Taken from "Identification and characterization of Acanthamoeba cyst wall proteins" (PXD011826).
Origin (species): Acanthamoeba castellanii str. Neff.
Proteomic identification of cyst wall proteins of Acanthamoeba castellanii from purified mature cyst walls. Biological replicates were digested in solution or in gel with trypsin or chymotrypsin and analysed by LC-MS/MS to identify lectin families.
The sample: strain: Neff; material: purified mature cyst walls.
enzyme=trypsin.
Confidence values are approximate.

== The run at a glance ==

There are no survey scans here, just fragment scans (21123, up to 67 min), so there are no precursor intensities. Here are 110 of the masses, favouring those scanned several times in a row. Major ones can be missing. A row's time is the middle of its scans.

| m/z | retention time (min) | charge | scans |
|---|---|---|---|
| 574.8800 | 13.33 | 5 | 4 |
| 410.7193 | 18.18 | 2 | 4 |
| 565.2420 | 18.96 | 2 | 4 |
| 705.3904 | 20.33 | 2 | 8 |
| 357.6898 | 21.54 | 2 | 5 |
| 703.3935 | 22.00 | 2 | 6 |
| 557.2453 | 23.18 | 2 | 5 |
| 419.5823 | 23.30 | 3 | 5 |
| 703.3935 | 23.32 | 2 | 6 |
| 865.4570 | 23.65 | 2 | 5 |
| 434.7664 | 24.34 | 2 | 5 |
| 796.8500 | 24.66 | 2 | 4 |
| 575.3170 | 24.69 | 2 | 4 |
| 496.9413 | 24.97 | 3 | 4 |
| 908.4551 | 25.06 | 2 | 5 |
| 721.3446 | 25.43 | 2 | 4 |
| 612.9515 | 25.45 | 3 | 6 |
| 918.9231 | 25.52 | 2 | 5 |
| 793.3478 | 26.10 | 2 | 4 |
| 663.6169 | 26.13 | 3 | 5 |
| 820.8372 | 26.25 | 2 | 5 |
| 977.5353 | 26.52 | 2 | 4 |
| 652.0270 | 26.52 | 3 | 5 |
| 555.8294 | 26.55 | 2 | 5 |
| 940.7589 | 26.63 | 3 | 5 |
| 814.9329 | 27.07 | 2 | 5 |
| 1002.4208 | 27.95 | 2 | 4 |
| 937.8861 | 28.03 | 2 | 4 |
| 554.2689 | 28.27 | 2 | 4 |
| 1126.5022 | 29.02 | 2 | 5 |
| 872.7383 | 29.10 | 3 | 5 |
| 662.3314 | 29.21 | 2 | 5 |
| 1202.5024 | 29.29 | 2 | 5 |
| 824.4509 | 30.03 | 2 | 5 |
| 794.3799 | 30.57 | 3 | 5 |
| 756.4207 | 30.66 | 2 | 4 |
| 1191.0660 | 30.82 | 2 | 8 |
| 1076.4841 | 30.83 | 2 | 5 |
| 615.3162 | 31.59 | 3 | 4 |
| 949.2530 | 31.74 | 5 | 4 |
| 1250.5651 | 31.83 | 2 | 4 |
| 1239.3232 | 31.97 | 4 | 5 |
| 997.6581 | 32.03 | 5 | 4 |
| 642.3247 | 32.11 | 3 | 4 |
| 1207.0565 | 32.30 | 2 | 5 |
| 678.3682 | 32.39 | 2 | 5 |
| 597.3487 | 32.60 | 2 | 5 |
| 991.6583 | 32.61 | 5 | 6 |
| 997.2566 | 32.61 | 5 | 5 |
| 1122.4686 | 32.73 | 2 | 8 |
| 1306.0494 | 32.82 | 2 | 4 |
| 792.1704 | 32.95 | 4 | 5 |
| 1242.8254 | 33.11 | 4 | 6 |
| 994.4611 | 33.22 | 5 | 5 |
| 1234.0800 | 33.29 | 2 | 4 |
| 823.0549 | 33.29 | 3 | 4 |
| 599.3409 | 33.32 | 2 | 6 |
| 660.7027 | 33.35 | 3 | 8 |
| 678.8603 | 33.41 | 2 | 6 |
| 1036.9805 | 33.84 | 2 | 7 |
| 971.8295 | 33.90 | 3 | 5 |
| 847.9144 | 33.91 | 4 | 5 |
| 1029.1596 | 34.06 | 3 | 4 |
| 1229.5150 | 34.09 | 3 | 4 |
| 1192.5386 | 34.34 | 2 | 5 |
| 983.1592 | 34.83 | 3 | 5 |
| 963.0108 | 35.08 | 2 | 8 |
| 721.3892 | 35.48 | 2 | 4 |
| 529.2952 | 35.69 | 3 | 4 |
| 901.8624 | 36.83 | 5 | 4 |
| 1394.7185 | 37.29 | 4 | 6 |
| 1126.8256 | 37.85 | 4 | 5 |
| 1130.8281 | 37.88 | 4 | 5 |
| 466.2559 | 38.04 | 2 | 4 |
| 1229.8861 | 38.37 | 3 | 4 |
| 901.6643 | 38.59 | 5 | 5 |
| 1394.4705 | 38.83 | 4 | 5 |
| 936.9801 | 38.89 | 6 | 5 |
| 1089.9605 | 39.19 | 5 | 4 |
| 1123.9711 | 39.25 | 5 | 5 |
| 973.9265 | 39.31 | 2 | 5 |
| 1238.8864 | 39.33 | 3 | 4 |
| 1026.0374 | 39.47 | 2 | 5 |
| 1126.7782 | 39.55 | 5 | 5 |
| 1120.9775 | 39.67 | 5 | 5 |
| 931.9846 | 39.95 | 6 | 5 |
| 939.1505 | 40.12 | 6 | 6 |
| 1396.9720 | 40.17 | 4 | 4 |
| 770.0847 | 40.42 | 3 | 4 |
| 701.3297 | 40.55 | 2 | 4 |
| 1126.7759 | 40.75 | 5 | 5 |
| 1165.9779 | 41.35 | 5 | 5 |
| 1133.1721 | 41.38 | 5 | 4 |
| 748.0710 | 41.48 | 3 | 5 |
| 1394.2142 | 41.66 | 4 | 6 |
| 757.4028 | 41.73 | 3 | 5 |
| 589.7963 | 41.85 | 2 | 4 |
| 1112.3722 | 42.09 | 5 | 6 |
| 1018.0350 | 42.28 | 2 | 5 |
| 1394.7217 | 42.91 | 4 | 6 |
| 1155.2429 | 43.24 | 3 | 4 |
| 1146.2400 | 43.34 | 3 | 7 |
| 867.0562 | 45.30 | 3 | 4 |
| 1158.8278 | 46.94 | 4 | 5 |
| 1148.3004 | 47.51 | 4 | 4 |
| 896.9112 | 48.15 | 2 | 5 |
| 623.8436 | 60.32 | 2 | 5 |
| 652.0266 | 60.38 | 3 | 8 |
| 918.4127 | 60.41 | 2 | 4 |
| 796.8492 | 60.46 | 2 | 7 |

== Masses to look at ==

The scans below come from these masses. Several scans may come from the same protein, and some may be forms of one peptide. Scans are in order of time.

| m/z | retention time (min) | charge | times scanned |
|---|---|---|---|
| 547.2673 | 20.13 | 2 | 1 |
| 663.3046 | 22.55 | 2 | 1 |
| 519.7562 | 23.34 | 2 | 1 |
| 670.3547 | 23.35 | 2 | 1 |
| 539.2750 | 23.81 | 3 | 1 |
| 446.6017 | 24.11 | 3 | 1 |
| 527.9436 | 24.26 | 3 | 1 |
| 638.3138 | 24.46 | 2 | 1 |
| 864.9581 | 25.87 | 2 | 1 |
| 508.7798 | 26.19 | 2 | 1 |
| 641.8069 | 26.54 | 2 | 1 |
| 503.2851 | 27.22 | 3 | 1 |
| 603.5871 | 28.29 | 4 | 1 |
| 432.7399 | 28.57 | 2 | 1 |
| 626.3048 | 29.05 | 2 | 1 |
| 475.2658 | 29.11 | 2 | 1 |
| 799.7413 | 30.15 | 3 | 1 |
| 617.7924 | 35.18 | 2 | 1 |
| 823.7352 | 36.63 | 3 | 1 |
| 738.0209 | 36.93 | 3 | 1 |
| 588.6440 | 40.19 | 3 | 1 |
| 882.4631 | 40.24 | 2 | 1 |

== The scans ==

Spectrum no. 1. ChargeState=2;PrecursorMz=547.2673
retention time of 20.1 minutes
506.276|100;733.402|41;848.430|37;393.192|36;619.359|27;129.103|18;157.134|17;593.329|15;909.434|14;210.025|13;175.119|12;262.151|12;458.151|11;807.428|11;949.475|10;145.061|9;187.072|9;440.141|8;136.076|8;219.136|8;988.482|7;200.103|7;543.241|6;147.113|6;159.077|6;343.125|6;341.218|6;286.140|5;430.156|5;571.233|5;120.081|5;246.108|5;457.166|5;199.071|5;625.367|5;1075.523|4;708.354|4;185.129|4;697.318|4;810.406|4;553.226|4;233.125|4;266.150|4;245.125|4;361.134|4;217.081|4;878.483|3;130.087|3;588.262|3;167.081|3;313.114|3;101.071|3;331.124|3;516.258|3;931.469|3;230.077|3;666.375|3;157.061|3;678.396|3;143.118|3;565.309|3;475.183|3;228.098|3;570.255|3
Ions assigned: 175.119 y1+ +R | 262.151 y2+ +S | 393.192 y3+ +M | 506.276 y4+ +I | 619.359 y5+ +I | 733.402 y6+ +N | 848.430 y7+ +D | 949.475 y8+ +T | 145.061 b2+ +SG | 246.108 b3+ +T | 361.134 b4+ +D | 475.183 b5+ +N | 588.262 b6+ +I | 245.125 y2-NH3+ | 931.469 y8-H2O+ | 988.482 y9-H2O+ | 228.098 b3-H2O+ | 343.125 b4-H2O+ | 457.166 b5-H2O+ | 458.151 b5-NH3+ | 570.255 b6-H2O+ | 571.233 b6-NH3+ | 159.077 int. GT | 199.071 int. TD-H2O | 217.081 int. TD | 230.077 int. DN | 313.114 int. TDN-H2O | 331.124 int. TDN | 341.218 int. NII
Potential peptides:
1. SGTDNIIMSR (confidence 99%)

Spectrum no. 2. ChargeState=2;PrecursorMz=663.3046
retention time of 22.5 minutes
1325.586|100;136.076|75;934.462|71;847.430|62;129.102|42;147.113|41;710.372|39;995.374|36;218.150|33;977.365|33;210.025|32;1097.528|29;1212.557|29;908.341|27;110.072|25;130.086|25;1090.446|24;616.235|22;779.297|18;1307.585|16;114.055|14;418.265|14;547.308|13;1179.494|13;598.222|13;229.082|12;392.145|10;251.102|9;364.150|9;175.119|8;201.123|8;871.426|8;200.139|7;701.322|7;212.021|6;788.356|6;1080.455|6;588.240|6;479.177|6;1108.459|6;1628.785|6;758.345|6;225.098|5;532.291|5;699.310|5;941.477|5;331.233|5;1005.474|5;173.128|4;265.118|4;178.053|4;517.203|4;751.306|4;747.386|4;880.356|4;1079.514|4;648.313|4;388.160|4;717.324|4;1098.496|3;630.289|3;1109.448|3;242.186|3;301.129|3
Ions assigned: 147.113 y1+ +K | 218.150 y2+ +A | 331.233 y3+ +L | 418.265 y4+ +S | 547.308 y5+ +E | 710.372 y6+ +Y | 847.430 y7+ +H | 934.462 y8+ +S | 1097.528 y9+ +Y | 1212.557 y10+ +D | 114.055 b1+ +[Acetyl]-A | 229.082 b2+ +D | 392.145 b3+ +Y | 479.177 b4+ +S | 616.235 b5+ +H | 779.297 b6+ +Y | 908.341 b7+ +E | 995.374 b8+ +S | 1108.459 b9+ +L | 1179.494 b10+ +A | 129.102 y1-H2O+ | 130.086 y1-NH3+ | 200.139 y2-H2O+ | 201.123 y2-NH3+ | 1079.514 y9-H2O+ | 598.222 b5-H2O+ | 977.365 b8-H2O+ | 1090.446 b9-H2O+ | 364.150 a3+ | 588.240 a5+ | 751.306 a6+ | 225.098 int. SH | 251.102 int. YS | 301.129 int. HY | 388.160 int. YSH | 517.203 int. SHYE | 110.072 imm. H | 136.076 imm. Y
Potential peptides:
1. [Acetyl]-ADYSHYESLAK (confidence 99%)

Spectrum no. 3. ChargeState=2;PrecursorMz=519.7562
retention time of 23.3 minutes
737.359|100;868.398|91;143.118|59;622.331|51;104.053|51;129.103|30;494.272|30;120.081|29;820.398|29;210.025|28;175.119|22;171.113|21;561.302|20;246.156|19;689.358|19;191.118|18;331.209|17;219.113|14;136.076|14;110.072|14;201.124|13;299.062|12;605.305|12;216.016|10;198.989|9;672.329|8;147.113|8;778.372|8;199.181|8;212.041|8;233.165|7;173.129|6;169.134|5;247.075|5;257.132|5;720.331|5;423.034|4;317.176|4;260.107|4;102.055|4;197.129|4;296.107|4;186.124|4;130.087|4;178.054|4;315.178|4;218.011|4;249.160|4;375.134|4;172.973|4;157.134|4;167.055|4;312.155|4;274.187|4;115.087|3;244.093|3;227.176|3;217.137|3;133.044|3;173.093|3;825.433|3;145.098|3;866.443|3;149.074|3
Ions assigned: 175.119 y1+ +R | 274.187 y2+ +V | 331.209 y3+ +G | 494.272 y4+ +Y | 622.331 y5+ +Q | 737.359 y6+ +D | 868.398 y7+ +M | 171.113 b2+ +GL | 605.305 y5-NH3+ | 720.331 y6-NH3+ | 143.118 a2+ | 244.093 int. DQ | 247.075 int. MD | 375.134 int. MDQ | 104.053 imm. M | 136.076 imm. Y
Potential peptides:
1. GLMDQYGVR (confidence 99%)

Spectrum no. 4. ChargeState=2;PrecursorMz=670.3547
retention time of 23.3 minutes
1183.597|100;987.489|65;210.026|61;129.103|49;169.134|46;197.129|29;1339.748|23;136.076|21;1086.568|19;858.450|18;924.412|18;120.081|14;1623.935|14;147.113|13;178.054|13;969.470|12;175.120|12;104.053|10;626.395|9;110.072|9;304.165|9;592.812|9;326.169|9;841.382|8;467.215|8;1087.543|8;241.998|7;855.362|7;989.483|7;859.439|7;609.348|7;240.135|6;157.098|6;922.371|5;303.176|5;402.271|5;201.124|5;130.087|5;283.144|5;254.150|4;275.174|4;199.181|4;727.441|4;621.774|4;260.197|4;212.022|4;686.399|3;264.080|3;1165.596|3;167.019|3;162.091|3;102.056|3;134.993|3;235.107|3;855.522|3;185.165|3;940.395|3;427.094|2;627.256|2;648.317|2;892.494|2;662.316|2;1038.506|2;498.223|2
Ions assigned: 147.113 y1+ +K | 260.197 y2+ +L | 402.271 y4+ +AA | 686.399 y6+ +FH | 858.450 y8+ +GD | 987.489 y9+ +E | 1086.568 y10+ +V | 157.098 b2+ +GV | 254.150 b3+ +P | 130.087 y1-NH3+ | 1165.596 y11-H2O+ | 129.103 a2+ | 169.134 int. VP-CO | 197.129 int. VP | 326.169 int. PVE | 498.223 int. PVEGD | 102.056 imm. E | 110.072 imm. H | 120.081 imm. F
Potential peptides:
1. GVPVEGDFHAALK (confidence 99%)

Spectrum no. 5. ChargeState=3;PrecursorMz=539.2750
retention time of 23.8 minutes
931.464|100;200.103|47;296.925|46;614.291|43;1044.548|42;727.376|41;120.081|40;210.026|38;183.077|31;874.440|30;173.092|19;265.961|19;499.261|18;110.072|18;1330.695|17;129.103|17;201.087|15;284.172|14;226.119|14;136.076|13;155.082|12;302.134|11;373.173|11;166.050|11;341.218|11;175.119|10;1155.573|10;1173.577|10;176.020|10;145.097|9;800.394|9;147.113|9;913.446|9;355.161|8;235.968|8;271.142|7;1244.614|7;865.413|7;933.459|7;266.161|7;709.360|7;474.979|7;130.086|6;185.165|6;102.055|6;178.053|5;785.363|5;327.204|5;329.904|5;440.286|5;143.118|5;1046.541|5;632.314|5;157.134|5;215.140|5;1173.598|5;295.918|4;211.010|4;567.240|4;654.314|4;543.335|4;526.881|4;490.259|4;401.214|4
Ions assigned: 147.113 y1+ +K | 284.172 y2+ +H | 499.261 y4+ +SQ | 614.291 y5+ +D | 727.376 y6+ +I | 874.440 y7+ +F | 931.464 y8+ +G | 1044.548 y9+ +L | 1173.598 y10+ +E | 200.103 b2+ +AQ | 271.142 b3+ +A | 129.103 y1-H2O+ | 130.086 y1-NH3+ | 266.161 y2-H2O+ | 709.360 y6-H2O+ | 913.446 y8-H2O+ | 1155.573 y10-H2O+ | 183.077 b2-NH3+ | 355.161 b4-NH3+ | 145.097 int. AT-CO | 155.082 int. AT-H2O | 173.092 int. AT | 201.087 int. AE | 302.134 int. TAE | 373.173 int. ATAE | 102.055 imm. E | 110.072 imm. H | 120.081 imm. F
Potential peptides:
1. AQATAELGFIDSQHK (confidence 99%)

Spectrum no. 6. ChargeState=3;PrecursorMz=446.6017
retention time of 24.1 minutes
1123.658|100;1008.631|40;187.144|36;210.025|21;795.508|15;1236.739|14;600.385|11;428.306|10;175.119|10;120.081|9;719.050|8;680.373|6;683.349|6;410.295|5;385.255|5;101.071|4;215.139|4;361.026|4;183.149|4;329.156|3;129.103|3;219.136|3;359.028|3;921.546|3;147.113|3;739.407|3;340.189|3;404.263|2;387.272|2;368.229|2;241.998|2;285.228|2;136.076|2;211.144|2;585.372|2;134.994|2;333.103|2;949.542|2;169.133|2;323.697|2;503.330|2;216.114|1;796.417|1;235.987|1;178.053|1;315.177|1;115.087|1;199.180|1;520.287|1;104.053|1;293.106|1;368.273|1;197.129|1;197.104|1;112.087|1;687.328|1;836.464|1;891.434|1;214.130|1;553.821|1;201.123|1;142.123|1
Ions assigned: 175.119 y1+ +R | 385.255 y3+ +PL | 585.372 y5+ +TV | 795.508 y7+ +PL | 1008.631 y9+ +GR | 1123.658 y10+ +D | 1236.739 y11+ +L | 215.139 b2+ +TL | 368.229 y3-NH3+ | 553.821 y10-NH3++ | 197.129 b2-H2O+ | 836.464 b8-H2O+ | 187.144 a2+ | 183.149 int. PL-CO | 201.123 int. TV | 211.144 int. PL | 214.130 int. GR | 329.156 int. DGR | 112.087 imm. R-NH3
Potential peptides:
1. TLDGRPLTVPLR (confidence 99%)

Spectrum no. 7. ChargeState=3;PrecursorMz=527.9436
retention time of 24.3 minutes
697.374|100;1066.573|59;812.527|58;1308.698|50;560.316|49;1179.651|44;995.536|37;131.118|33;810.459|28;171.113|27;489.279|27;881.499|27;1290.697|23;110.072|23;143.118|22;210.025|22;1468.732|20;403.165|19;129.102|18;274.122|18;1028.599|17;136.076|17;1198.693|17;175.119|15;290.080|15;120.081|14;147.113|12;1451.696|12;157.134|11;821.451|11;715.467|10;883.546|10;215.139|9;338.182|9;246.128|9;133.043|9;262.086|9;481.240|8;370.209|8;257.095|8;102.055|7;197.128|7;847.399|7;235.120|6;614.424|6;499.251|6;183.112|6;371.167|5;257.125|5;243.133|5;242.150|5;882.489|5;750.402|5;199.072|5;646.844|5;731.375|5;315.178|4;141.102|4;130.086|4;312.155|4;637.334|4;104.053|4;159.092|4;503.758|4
Ions assigned: 175.119 y1+ +R | 489.279 y5+ | 560.316 y6+ +A | 697.374 y7+ +H | 810.459 y8+ +L | 881.499 y9+ +A | 995.536 y10+ +N | 1066.573 y11+ +A | 1179.651 y12+ +L | 1308.698 y13+ +E | 1468.732 y14+ +C[Carbamidomethyl] | 274.122 b2+ +LC[Carbamidomethyl] | 403.165 b3+ +E | 1290.697 y13-H2O+ | 1451.696 y14-NH3+ | 246.128 a2+ | 143.118 int. VA-CO | 171.113 int. VA | 215.139 int. EL-CO | 243.133 int. EL | 257.125 int. ANA | 262.086 int. C[Carbamidomethyl]E-CO | 290.080 int. C[Carbamidomethyl]E | 370.209 int. LANA | 102.055 imm. E | 110.072 imm. H | 133.043 imm. C(cam)
Potential peptides:
1. LC[Carbamidomethyl]ELANALHAGSVAR (confidence 99%)

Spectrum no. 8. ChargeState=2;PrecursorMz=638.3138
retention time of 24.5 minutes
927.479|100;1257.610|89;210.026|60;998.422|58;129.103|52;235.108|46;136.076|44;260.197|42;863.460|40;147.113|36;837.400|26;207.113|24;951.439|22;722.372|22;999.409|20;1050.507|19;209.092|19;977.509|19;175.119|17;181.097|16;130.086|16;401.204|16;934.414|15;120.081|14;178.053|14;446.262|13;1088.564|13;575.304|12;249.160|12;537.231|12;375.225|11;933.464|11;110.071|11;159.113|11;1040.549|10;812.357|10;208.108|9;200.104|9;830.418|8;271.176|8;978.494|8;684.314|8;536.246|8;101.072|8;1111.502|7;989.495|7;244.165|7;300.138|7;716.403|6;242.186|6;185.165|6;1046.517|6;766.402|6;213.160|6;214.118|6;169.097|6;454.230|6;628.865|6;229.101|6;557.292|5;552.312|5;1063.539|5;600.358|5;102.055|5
Ions assigned: 147.113 y1+ +K | 260.197 y2+ +L | 375.225 y3+ +D | 446.262 y4+ +A | 575.304 y5+ +E | 722.372 y6+ +F | 837.400 y7+ +D | 951.439 y8+ +N | 1050.507 y9+ +V | 129.103 y1-H2O+ | 130.086 y1-NH3+ | 242.186 y2-H2O+ | 557.292 y5-H2O+ | 934.414 y8-NH3+ | 208.108 b2-H2O+ | 209.092 b2-NH3+ | 536.246 b5-H2O+ | 537.231 b5-NH3+ | 812.357 b7-H2O+ | 998.422 b9-H2O+ | 999.409 b9-NH3+ | 1111.502 b10-H2O+ | 101.072 a1+ | 102.055 imm. E | 120.081 imm. F
Potential peptides:
1. QPVNDFEADLK (confidence 99%)

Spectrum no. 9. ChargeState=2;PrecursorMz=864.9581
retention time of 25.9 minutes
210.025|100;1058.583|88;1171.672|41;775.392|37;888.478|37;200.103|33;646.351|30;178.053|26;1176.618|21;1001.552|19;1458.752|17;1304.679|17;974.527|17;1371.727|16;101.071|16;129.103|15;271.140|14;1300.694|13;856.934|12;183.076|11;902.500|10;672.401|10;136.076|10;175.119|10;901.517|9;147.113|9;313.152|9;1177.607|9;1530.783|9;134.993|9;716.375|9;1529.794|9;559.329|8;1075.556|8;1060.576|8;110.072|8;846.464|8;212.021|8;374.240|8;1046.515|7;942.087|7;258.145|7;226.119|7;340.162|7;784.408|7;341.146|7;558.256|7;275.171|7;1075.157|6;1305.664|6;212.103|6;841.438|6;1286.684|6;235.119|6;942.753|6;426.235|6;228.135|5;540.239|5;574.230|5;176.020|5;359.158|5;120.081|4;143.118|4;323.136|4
Ions assigned: 147.113 y1+ +K | 275.171 y2+ +Q | 374.240 y3+ +V | 646.351 y6+ +SGQ | 775.392 y7+ +E | 888.478 y8+ +I | 1001.552 y9+ +L | 1058.583 y10+ +G | 1171.672 y11+ +L | 1300.694 y12+ +E | 1371.727 y13+ +A | 1529.794 y15+ +AS | 200.103 b2+ +AQ | 271.140 b3+ +A | 558.256 b6+ +SAE | 841.438 b9+ +LGL | 129.103 y1-H2O+ | 258.145 y2-NH3+ | 183.076 b2-NH3+ | 340.162 b4-H2O+ | 341.146 b4-NH3+ | 540.239 b6-H2O+ | 228.135 int. QV | 359.158 int. ASAE | 101.071 imm. Q
Potential peptides:
1. AQASAELGLIESGQVQK (confidence 99%)

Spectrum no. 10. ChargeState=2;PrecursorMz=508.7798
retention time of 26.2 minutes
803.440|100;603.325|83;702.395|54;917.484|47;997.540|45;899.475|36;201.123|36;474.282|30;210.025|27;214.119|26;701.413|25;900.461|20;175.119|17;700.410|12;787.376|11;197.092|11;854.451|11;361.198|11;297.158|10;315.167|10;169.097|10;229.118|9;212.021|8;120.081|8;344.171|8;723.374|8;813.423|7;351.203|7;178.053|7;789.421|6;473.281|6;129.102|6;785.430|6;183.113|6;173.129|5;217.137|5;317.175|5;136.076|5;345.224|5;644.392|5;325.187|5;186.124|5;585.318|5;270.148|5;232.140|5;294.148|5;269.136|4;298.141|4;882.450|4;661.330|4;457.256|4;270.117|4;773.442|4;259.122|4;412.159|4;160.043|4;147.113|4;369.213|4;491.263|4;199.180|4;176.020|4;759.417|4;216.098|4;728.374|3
Ions assigned: 175.119 y1+ +R | 361.198 y2+ +W | 474.282 y3+ +L | 603.325 y4+ +E | 702.395 y5+ +V | 803.440 y6+ +T | 917.484 y7+ +N | 214.119 b2+ +VN | 315.167 b3+ +T | 344.171 y2-NH3+ | 457.256 y3-NH3+ | 585.318 y4-H2O+ | 785.430 y6-H2O+ | 899.475 y7-H2O+ | 900.461 y7-NH3+ | 197.092 b2-NH3+ | 297.158 b3-H2O+ | 298.141 b3-NH3+ | 186.124 a2+ | 173.129 int. TV-CO | 183.113 int. TV-H2O | 201.123 int. TV | 216.098 int. NT | 229.118 int. VE
Potential peptides:
1. VNTVELWR (confidence 99%)

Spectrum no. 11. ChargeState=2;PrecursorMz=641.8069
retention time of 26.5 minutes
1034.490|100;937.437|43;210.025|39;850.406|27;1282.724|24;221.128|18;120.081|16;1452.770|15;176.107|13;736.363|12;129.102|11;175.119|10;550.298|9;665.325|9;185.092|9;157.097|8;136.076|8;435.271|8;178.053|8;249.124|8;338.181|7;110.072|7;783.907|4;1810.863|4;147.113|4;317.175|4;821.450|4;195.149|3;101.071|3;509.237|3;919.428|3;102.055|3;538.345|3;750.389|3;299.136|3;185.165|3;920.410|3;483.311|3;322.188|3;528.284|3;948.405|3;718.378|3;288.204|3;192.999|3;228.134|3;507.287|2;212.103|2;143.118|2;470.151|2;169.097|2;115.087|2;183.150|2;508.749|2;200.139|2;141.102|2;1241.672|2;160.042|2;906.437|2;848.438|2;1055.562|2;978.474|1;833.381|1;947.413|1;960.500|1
Ions assigned: 175.119 y1+ +R | 322.188 y2+ +F | 435.271 y3+ +I | 550.298 y4+ +D | 665.325 y5+ +D | 736.363 y6+ +A | 850.406 y7+ +N | 937.437 y8+ +S | 1034.490 y9+ +P | 249.124 b2+ +FT | 833.381 y7-NH3+ | 919.428 y8-H2O+ | 920.410 y8-NH3+ | 509.237 y9-NH3++ | 221.128 a2+ | 157.097 int. PS-CO | 185.092 int. PS | 299.136 int. PSN | 120.081 imm. F
Potential peptides:
1. FTPSNADDIFR (confidence 99%)

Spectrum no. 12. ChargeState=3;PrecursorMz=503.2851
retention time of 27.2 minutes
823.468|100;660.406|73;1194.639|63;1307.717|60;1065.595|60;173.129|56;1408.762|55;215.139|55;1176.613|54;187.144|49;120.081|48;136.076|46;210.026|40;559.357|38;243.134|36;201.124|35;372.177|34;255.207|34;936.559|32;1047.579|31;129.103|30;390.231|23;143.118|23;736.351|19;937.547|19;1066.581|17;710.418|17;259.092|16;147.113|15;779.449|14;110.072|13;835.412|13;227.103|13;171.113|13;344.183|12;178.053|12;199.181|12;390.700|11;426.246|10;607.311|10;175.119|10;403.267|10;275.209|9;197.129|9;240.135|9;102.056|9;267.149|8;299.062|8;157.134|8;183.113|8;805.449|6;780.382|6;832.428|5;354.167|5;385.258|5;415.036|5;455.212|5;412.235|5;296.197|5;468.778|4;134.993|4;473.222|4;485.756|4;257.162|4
Ions assigned: 147.113 y1+ +K | 275.209 y2+ +K | 403.267 y3+ +Q | 559.357 y5+ +GV | 660.406 y6+ +T | 823.468 y7+ +Y | 412.235 y7++ | 936.559 y8+ +L | 468.778 y8++ | 1065.595 y9+ +E | 1194.639 y10+ +E | 1307.717 y11+ +L | 1408.762 y12+ +T | 201.124 b2+ +VT | 129.103 y1-H2O+ | 385.258 y3-H2O+ | 805.449 y7-H2O+ | 1047.579 y9-H2O+ | 183.113 b2-H2O+ | 296.197 b3-H2O+ | 173.129 a2+ | 187.144 int. TL-CO | 197.129 int. TL-H2O | 215.139 int. TL | 243.134 int. LE | 257.162 int. QK | 259.092 int. EE | 344.183 int. TLE | 354.167 int. LEE-H2O | 372.177 int. LEE | 473.222 int. TLEE | 102.056 imm. E | 136.076 imm. Y
Potential peptides:
1. VTLEELYTGVQKK (confidence 99%)

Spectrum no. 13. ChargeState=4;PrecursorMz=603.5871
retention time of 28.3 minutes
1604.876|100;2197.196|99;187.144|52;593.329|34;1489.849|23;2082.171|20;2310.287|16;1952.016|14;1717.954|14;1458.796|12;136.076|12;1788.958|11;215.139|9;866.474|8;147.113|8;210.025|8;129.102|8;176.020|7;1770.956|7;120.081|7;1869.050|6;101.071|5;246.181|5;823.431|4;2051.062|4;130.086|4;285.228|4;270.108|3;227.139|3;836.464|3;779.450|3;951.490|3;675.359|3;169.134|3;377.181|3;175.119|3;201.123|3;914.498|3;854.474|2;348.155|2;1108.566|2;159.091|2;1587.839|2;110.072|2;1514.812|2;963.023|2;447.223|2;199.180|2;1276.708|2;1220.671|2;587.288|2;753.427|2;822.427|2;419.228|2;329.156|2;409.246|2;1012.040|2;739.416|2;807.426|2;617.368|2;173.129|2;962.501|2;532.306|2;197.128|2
Compared with scan 6, this peptide measures about 1073.54 Da heavier. The peaks in common include that scan's b2+. Shifted by that mass: that scan's y3+ to 1458.796 (y13+ here), y7+ to 1869.050 (y17+ here), y9+ to 2082.171 (y19+ here), y10+ to 2197.196 (y20+ here), y11+ to 2310.287 (y21+ here).
Ions assigned: 147.113 y1+ +K | 246.181 y2+ +V | 409.246 y3+ +Y | 593.329 y5+ +PS | 807.426 y7+ +VD | 1458.796 y13+ | 1869.050 y17+ | 2082.171 y19+ +GR | 2197.196 y20+ +D | 2310.287 y21+ +L | 215.139 b2+ +TL | 753.427 b7+ | 854.474 b8+ +T | 129.102 y1-H2O+ | 130.086 y1-NH3+ | 197.128 b2-H2O+ | 836.464 b8-H2O+ | 419.228 b8-NH3++ | 187.144 a2+ | 173.129 int. TV-CO | 201.123 int. TV | 329.156 int. DGR | 348.155 int. PSY | 447.223 int. PSYV | 136.076 imm. Y
Potential peptides:
1. TLDGRPLTVPLRDAVVDPSYVK (confidence 99%)

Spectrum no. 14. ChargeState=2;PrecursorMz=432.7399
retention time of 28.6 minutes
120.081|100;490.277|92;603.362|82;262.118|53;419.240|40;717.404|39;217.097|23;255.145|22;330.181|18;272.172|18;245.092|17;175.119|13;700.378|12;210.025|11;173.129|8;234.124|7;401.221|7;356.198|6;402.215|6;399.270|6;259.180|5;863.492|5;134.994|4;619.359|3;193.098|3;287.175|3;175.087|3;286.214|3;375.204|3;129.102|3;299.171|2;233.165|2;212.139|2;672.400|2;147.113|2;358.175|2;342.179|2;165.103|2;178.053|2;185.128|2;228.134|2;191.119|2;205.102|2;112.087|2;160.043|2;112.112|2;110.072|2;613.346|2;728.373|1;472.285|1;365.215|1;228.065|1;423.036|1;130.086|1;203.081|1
Ions assigned: 175.119 y1+ +R | 272.172 y2+ +P | 419.240 y3+ +F | 490.277 y4+ +A | 603.362 y5+ +I | 717.404 y6+ +N | 262.118 b2+ +FN | 375.204 b3+ +I | 255.145 y2-NH3+ | 402.215 y3-NH3+ | 700.378 y6-NH3+ | 245.092 b2-NH3+ | 358.175 b3-NH3+ | 234.124 a2+ | 185.128 int. IA | 228.134 int. NI | 299.171 int. NIA | 112.087 imm. R-NH3 | 120.081 imm. F
Potential peptides:
1. FNIAFPR (confidence 99%)

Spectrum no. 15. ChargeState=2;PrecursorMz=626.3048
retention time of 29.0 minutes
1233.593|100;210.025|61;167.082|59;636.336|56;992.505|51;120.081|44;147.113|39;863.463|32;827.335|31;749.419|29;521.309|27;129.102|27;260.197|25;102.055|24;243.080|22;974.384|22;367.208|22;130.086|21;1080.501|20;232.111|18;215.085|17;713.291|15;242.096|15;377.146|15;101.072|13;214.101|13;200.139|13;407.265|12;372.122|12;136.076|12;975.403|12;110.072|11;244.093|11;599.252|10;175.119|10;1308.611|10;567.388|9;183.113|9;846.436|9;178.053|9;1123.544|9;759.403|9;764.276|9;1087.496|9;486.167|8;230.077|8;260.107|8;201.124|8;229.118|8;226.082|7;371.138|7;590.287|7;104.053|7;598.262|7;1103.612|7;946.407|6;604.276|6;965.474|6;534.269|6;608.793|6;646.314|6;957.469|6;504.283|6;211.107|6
Ions assigned: 147.113 y1+ +K | 260.197 y2+ +L | 407.265 y3+ +F | 521.309 y4+ +N | 636.336 y5+ +D | 749.419 y6+ +I | 863.463 y7+ +N | 992.505 y8+ +E | 1123.544 y9+ +M | 260.107 b2+ +QM | 129.102 y1-H2O+ | 130.086 y1-NH3+ | 504.283 y4-NH3+ | 846.436 y7-NH3+ | 242.096 b2-H2O+ | 243.080 b2-NH3+ | 371.138 b3-H2O+ | 372.122 b3-NH3+ | 486.167 b4-NH3+ | 598.262 b5-H2O+ | 599.252 b5-NH3+ | 713.291 b6-H2O+ | 827.335 b7-H2O+ | 1087.496 b9-H2O+ | 101.072 a1+ | 232.111 a2+ | 201.124 int. ID-CO | 226.082 int. EN-H2O | 229.118 int. ID | 230.077 int. DN | 244.093 int. EN | 377.146 int. DNF | 102.055 imm. E | 104.053 imm. M | 120.081 imm. F
Potential peptides:
1. QMENIDNFLK (confidence 99%)

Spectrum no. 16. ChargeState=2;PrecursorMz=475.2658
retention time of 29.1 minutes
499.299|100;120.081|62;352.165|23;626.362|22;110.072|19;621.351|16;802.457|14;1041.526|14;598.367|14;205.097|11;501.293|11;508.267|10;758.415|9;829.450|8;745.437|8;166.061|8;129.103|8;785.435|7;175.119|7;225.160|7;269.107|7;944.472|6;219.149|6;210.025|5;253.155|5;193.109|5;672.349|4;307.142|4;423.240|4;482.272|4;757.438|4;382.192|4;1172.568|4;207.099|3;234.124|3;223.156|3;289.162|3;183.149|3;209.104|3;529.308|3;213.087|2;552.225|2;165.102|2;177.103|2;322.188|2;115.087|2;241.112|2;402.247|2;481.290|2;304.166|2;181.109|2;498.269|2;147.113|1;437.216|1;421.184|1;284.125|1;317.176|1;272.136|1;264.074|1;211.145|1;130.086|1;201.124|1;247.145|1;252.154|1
Ions assigned: 175.119 y1+ +R | 289.162 y3+ +GG | 402.247 y4+ +I | 499.299 y5+ +P | 598.367 y6+ +V | 745.437 y7+ +F | 802.457 y8+ +G | 205.097 b2+ +FG | 352.165 b3+ +F | 272.136 y3-NH3+ | 482.272 y5-NH3+ | 785.435 y8-NH3+ | 177.103 a2+ | 183.149 int. PI-CO | 211.145 int. PI | 219.149 int. FV-CO | 247.145 int. FV | 304.166 int. GFV | 120.081 imm. F
Potential peptides:
1. FGFVPIGGR (confidence 99%)

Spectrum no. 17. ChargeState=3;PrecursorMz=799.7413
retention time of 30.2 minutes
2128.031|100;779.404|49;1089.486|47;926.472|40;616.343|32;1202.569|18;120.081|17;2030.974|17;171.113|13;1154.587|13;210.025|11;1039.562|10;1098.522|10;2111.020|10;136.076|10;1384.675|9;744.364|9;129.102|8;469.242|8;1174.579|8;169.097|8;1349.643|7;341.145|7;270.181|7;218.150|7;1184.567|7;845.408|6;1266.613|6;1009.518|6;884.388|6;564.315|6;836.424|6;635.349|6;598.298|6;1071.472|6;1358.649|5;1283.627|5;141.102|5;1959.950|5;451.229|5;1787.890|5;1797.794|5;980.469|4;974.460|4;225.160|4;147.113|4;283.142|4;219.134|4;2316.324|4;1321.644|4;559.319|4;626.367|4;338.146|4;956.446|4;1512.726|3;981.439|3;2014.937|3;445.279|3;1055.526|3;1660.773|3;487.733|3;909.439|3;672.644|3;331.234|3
Ions assigned: 147.113 y1+ +K | 218.150 y2+ +A | 331.234 y3+ +I | 445.279 y4+ +N | 559.319 y5+ +N | 616.343 y6+ +G | 779.404 y7+ +Y | 926.472 y8+ +F | 1039.562 y9+ +L | 1154.587 y10+ +D | 1283.627 y11+ +E | 1384.675 y12+ +T | 1512.726 y13+ +Q | 1787.890 y15+ +KF | 1959.950 y17+ +GD | 980.469 y17++ | 2030.974 y18+ +A | 2128.031 y19+ +P | 171.113 b2+ +LG | 270.181 b3+ +V | 1358.649 b13+ | 129.102 y1-H2O+ | 909.439 y8-NH3+ | 1266.613 y11-NH3+ | 2111.020 y19-NH3+ | 1055.526 y19-H2O++ | 141.102 int. PA-CO | 169.097 int. PA | 341.145 int. PAGD | 469.242 int. PAGDK | 120.081 imm. F | 136.076 imm. Y
Potential peptides:
1. LGVPAGDKFQTEDLFYGNNIAK (confidence 99%)

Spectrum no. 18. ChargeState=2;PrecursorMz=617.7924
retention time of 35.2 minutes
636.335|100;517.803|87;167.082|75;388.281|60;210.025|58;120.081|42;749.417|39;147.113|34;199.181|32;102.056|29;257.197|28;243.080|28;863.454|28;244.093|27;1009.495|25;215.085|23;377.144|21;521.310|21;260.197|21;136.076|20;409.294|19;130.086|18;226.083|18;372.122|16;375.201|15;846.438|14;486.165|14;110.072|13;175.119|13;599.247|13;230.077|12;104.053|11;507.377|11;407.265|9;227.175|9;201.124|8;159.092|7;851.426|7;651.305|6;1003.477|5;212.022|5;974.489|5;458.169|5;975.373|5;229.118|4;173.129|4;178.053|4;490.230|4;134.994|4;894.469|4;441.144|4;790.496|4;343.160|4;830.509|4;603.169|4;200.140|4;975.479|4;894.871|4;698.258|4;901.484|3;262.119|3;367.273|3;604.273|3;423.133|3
Compared with scan 15, the neutral mass is about 17.02 Da lighter. The peaks in common include scan 15's y1+, y2+, y3+, y4+, y5+, y6+ and y7+. Shifted by that mass: that scan's b2+ to 243.080.
Ions assigned: 147.113 y1+ +K | 260.197 y2+ +L | 407.265 y3+ +F | 521.310 y4+ +N | 636.335 y5+ +D | 749.417 y6+ +I | 863.454 y7+ +N | 243.080 b2+ +[Gln->pyro-Glu]-QM | 372.122 b3+ +E | 486.165 b4+ +N | 599.247 b5+ +I | 130.086 y1-NH3+ | 846.438 y7-NH3+ | 974.489 y8-H2O+ | 975.479 y8-NH3+ | 215.085 a2+ | 458.169 a4+ | 343.160 int. NID | 375.201 int. NFL | 377.144 int. DNF | 490.230 int. IDNF | 102.056 imm. E | 104.053 imm. M | 120.081 imm. F
Potential peptides:
1. [Gln->pyro-Glu]-QMENIDNFLK (confidence 99%)

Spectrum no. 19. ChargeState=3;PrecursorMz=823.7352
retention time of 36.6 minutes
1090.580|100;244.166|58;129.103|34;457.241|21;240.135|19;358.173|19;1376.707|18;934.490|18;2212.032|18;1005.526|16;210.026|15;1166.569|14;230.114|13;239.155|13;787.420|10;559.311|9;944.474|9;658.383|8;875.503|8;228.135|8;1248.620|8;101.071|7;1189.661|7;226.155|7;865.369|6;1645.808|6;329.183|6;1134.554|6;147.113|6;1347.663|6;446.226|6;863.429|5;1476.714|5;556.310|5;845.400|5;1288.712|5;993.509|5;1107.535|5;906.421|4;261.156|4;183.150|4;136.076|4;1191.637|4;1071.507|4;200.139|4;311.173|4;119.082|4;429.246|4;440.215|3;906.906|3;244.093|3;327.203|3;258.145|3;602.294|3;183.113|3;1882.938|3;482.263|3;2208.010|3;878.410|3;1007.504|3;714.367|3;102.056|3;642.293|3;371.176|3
Ions assigned: 147.113 y1+ +K | 244.166 y2+ +P | 446.226 y4+ +SD | 559.311 y5+ +L | 658.383 y6+ +V | 787.420 y7+ +E | 934.490 y8+ +F | 1005.526 y9+ +A | 1134.554 y10+ +E | 1248.620 y11+ +N | 1347.663 y12+ +V | 1476.714 y13+ +E | 1882.938 y16+ +MFK | 2212.032 y19+ +AEE | 258.145 b2+ +EK | 329.183 b3+ +A | 865.369 b7+ | 906.421 b15++ | 129.103 y1-H2O+ | 226.155 y2-H2O+ | 240.135 b2-H2O+ | 311.173 b3-H2O+ | 440.215 b4-H2O+ | 602.294 b10-H2O++ | 2208.010 b19-H2O+ | 102.056 a1+
Potential peptides:
1. EKAEEMFKEVNEAFEVLSDPK (confidence 99%)
Likely also present: VGDPIC[Carbamidomethyl]MGPFSLLNK (2+), giving 261.156 y2+ | 482.263 b5+ | 642.293 b6+ | 875.503 y8+ | 1166.569 y10+ | 1376.707 y12+

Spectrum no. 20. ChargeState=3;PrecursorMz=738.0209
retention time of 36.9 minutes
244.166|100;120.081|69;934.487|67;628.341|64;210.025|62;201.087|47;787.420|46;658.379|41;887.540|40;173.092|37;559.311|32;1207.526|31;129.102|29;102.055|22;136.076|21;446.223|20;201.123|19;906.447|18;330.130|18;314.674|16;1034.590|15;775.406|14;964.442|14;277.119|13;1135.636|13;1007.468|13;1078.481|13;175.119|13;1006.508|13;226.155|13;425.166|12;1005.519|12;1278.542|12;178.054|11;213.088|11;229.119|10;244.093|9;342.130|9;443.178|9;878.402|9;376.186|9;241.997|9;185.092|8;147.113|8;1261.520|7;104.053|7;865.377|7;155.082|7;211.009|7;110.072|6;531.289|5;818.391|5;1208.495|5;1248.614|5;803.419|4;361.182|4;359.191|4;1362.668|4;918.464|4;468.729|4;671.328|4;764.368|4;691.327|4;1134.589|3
Against scan 19, this peptide measures about 257.14 Da lighter. Recurring here: that scan's y2+, y4+, y5+, y6+, y7+, y8+, y9+ and y11+.
Ions assigned: 147.113 y1+ +K | 244.166 y2+ +P | 359.191 y3+ +D | 446.223 y4+ +S | 559.311 y5+ +L | 658.379 y6+ +V | 787.420 y7+ +E | 934.487 y8+ +F | 1005.519 y9+ +A | 1248.614 y11+ +NE | 671.328 y17+++ | 201.087 b2+ +AE | 330.130 b3+ +E | 865.377 b7+ | 964.442 b8+ +V | 1078.481 b9+ +N | 1207.526 b10+ +E | 129.102 y1-H2O+ | 226.155 y2-H2O+ | 1261.520 b11-NH3+ | 173.092 a2+ | 185.092 int. DP-CO | 201.123 int. LS | 213.088 int. DP | 229.119 int. EV | 244.093 int. NE | 277.119 int. FE | 376.186 int. FEV | 102.055 imm. E | 104.053 imm. M | 120.081 imm. F
Potential peptides:
1. AEEMFKEVNEAFEVLSDPK (confidence 99%)

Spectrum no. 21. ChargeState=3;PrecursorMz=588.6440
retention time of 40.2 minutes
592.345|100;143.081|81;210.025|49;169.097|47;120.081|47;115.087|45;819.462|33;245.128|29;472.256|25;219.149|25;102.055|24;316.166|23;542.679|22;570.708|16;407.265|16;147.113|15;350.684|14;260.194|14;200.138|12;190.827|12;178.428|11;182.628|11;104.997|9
Ions assigned: 147.113 y1+ +K | 260.194 y2+ +L | 407.265 y3+ +F | 592.345 y5+ +AN | 143.081 b2+ +AA | 115.087 a2+ | 169.097 int. AP | 245.128 int. PF | 316.166 int. APF | 472.256 int. PFVQ | 102.055 imm. E | 120.081 imm. F
Potential peptides:
1. AAAPFVQMENIANFLK (confidence 90%)

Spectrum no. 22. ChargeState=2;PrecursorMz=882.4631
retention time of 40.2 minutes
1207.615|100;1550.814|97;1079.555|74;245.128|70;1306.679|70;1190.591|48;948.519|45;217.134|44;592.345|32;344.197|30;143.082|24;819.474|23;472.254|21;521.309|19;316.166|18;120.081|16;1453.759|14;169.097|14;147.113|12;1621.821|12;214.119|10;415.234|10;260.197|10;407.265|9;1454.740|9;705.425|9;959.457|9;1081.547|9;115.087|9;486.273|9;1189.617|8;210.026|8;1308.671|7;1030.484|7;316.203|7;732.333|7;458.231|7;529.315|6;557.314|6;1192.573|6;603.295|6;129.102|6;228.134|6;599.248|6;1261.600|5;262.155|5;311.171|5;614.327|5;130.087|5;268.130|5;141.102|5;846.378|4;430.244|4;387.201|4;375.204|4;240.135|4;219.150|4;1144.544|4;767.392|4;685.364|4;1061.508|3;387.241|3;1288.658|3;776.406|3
Same neutral mass as scan 21, at another charge and at about the same time. Shared peaks include that scan's b2+, y1+, y2+, y3+ and y5+.
Ions assigned: 147.113 y1+ +K | 260.197 y2+ +L | 407.265 y3+ +F | 521.309 y4+ +N | 592.345 y5+ +A | 705.425 y6+ +I | 819.474 y7+ +N | 948.519 y8+ +E | 1079.555 y9+ +M | 1207.615 y10+ +Q | 1306.679 y11+ +V | 1453.759 y12+ +F | 1550.814 y13+ +P | 143.082 b2+ +AA | 214.119 b3+ +A | 311.171 b4+ +P | 557.314 b6+ +FV | 685.364 b7+ +Q | 129.102 y1-H2O+ | 130.087 y1-NH3+ | 1190.591 y10-NH3+ | 767.392 y13-NH3++ | 115.087 a2+ | 529.315 a6+ | 141.102 int. AP-CO | 169.097 int. AP | 217.134 int. PF-CO | 228.134 int. VQ | 240.135 int. AAP | 245.128 int. PF | 316.166 int. APF | 344.197 int. PFV | 375.204 int. FVQ | 387.201 int. AAPF | 415.234 int. APFV | 472.254 int. PFVQ | 603.295 int. PFVQM | 732.333 int. PFVQME | 120.081 imm. F
Potential peptides:
1. AAAPFVQMENIANFLK (confidence 99%)

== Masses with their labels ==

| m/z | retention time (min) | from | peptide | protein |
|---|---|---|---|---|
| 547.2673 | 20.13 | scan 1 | SGTDNIIMSR | Calponin domain containing protein (L8HKT1) |
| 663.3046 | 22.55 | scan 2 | [Acetyl]-ADYSHYESLAK | Calponin domain containing protein (L8HKT1) |
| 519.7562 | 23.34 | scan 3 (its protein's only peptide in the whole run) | GLMDQYGVR | SuccinateCoA ligase, GDP-forming, beta subunit, putative (L8GIY7) (rests on one peptide) |
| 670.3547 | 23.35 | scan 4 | GVPVEGDFHAALK | Basic calponin isoform 4, putative (L8GSF5) |
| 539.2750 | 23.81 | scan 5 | AQATAELGFIDSQHK | Calponin domain containing protein (L8HKT1) |
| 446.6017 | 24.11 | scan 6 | TLDGRPLTVPLR | Chaperone protein DnaJ, putative (L8HFA5) |
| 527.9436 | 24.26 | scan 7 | LC[Carbamidomethyl]ELANALHAGSVAR | Basic calponin isoform 4, putative (L8GSF5) |
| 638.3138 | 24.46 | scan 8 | QPVNDFEADLK | Calponin domain containing protein (L8HKT1) |
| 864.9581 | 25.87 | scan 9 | AQASAELGLIESGQVQK | Calponin domain containing protein (L8HKT1) |
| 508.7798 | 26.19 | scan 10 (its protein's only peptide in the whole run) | VNTVELWR | Multicopper oxidase, type 2 (L8GLX6) (rests on one peptide) |
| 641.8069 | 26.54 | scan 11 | FTPSNADDIFR | Chaperone protein DnaJ, putative (L8HFA5) |
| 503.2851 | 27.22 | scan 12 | VTLEELYTGVQKK | Chaperone protein DnaJ, putative (L8HFA5) |
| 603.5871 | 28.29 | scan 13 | TLDGRPLTVPLRDAVVDPSYVK | Chaperone protein DnaJ, putative (L8HFA5) |
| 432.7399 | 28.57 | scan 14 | FNIAFPR | Chaperone protein DnaJ, putative (L8HFA5) |
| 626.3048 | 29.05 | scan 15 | QMENIDNFLK | Calponin domain containing protein (L8HKT1) |
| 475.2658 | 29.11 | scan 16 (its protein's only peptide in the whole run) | FGFVPIGGR | Protein SEQ ID from patent family protein (L8HK75) (rests on one peptide) |
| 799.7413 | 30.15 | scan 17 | LGVPAGDKFQTEDLFYGNNIAK | Calponin domain containing protein (L8HKT1) |
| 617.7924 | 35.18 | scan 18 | [Gln->pyro-Glu]-QMENIDNFLK | Calponin domain containing protein (L8HKT1) |
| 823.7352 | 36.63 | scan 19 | EKAEEMFKEVNEAFEVLSDPK | Chaperone protein DnaJ, putative (L8HFA5) |
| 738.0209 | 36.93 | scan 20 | AEEMFKEVNEAFEVLSDPK | Chaperone protein DnaJ, putative (L8HFA5) |
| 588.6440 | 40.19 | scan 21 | AAAPFVQMENIANFLK | Basic calponin isoform 4, putative (L8GSF5) |
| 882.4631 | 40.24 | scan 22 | AAAPFVQMENIANFLK | Basic calponin isoform 4, putative (L8GSF5) |

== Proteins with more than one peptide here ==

- Scans 1, 2, 5, 8, 9, 15, 17 and 18: 7 peptides of Calponin domain containing protein (ACA1_109720, L8HKT1). These scans cover residues 2-12, 21-31, 60-69, 74-95, 202-211, 214-228 and 290-306 of its 450 residues.
- Scans 4, 7, 21 and 22: 3 peptides of Basic calponin isoform 4, putative (ACA1_188190, L8GSF5). These scans cover residues 54-66, 71-85 and 89-104 of its 143 residues.
- Scans 6, 11, 12, 13, 14, 19 and 20: 7 peptides of Chaperone protein DnaJ, putative (ACA1_070460, L8HFA5). These scans cover residues 41-61, 107-117, 195-207, 299-320 and 343-349 of its 530 residues.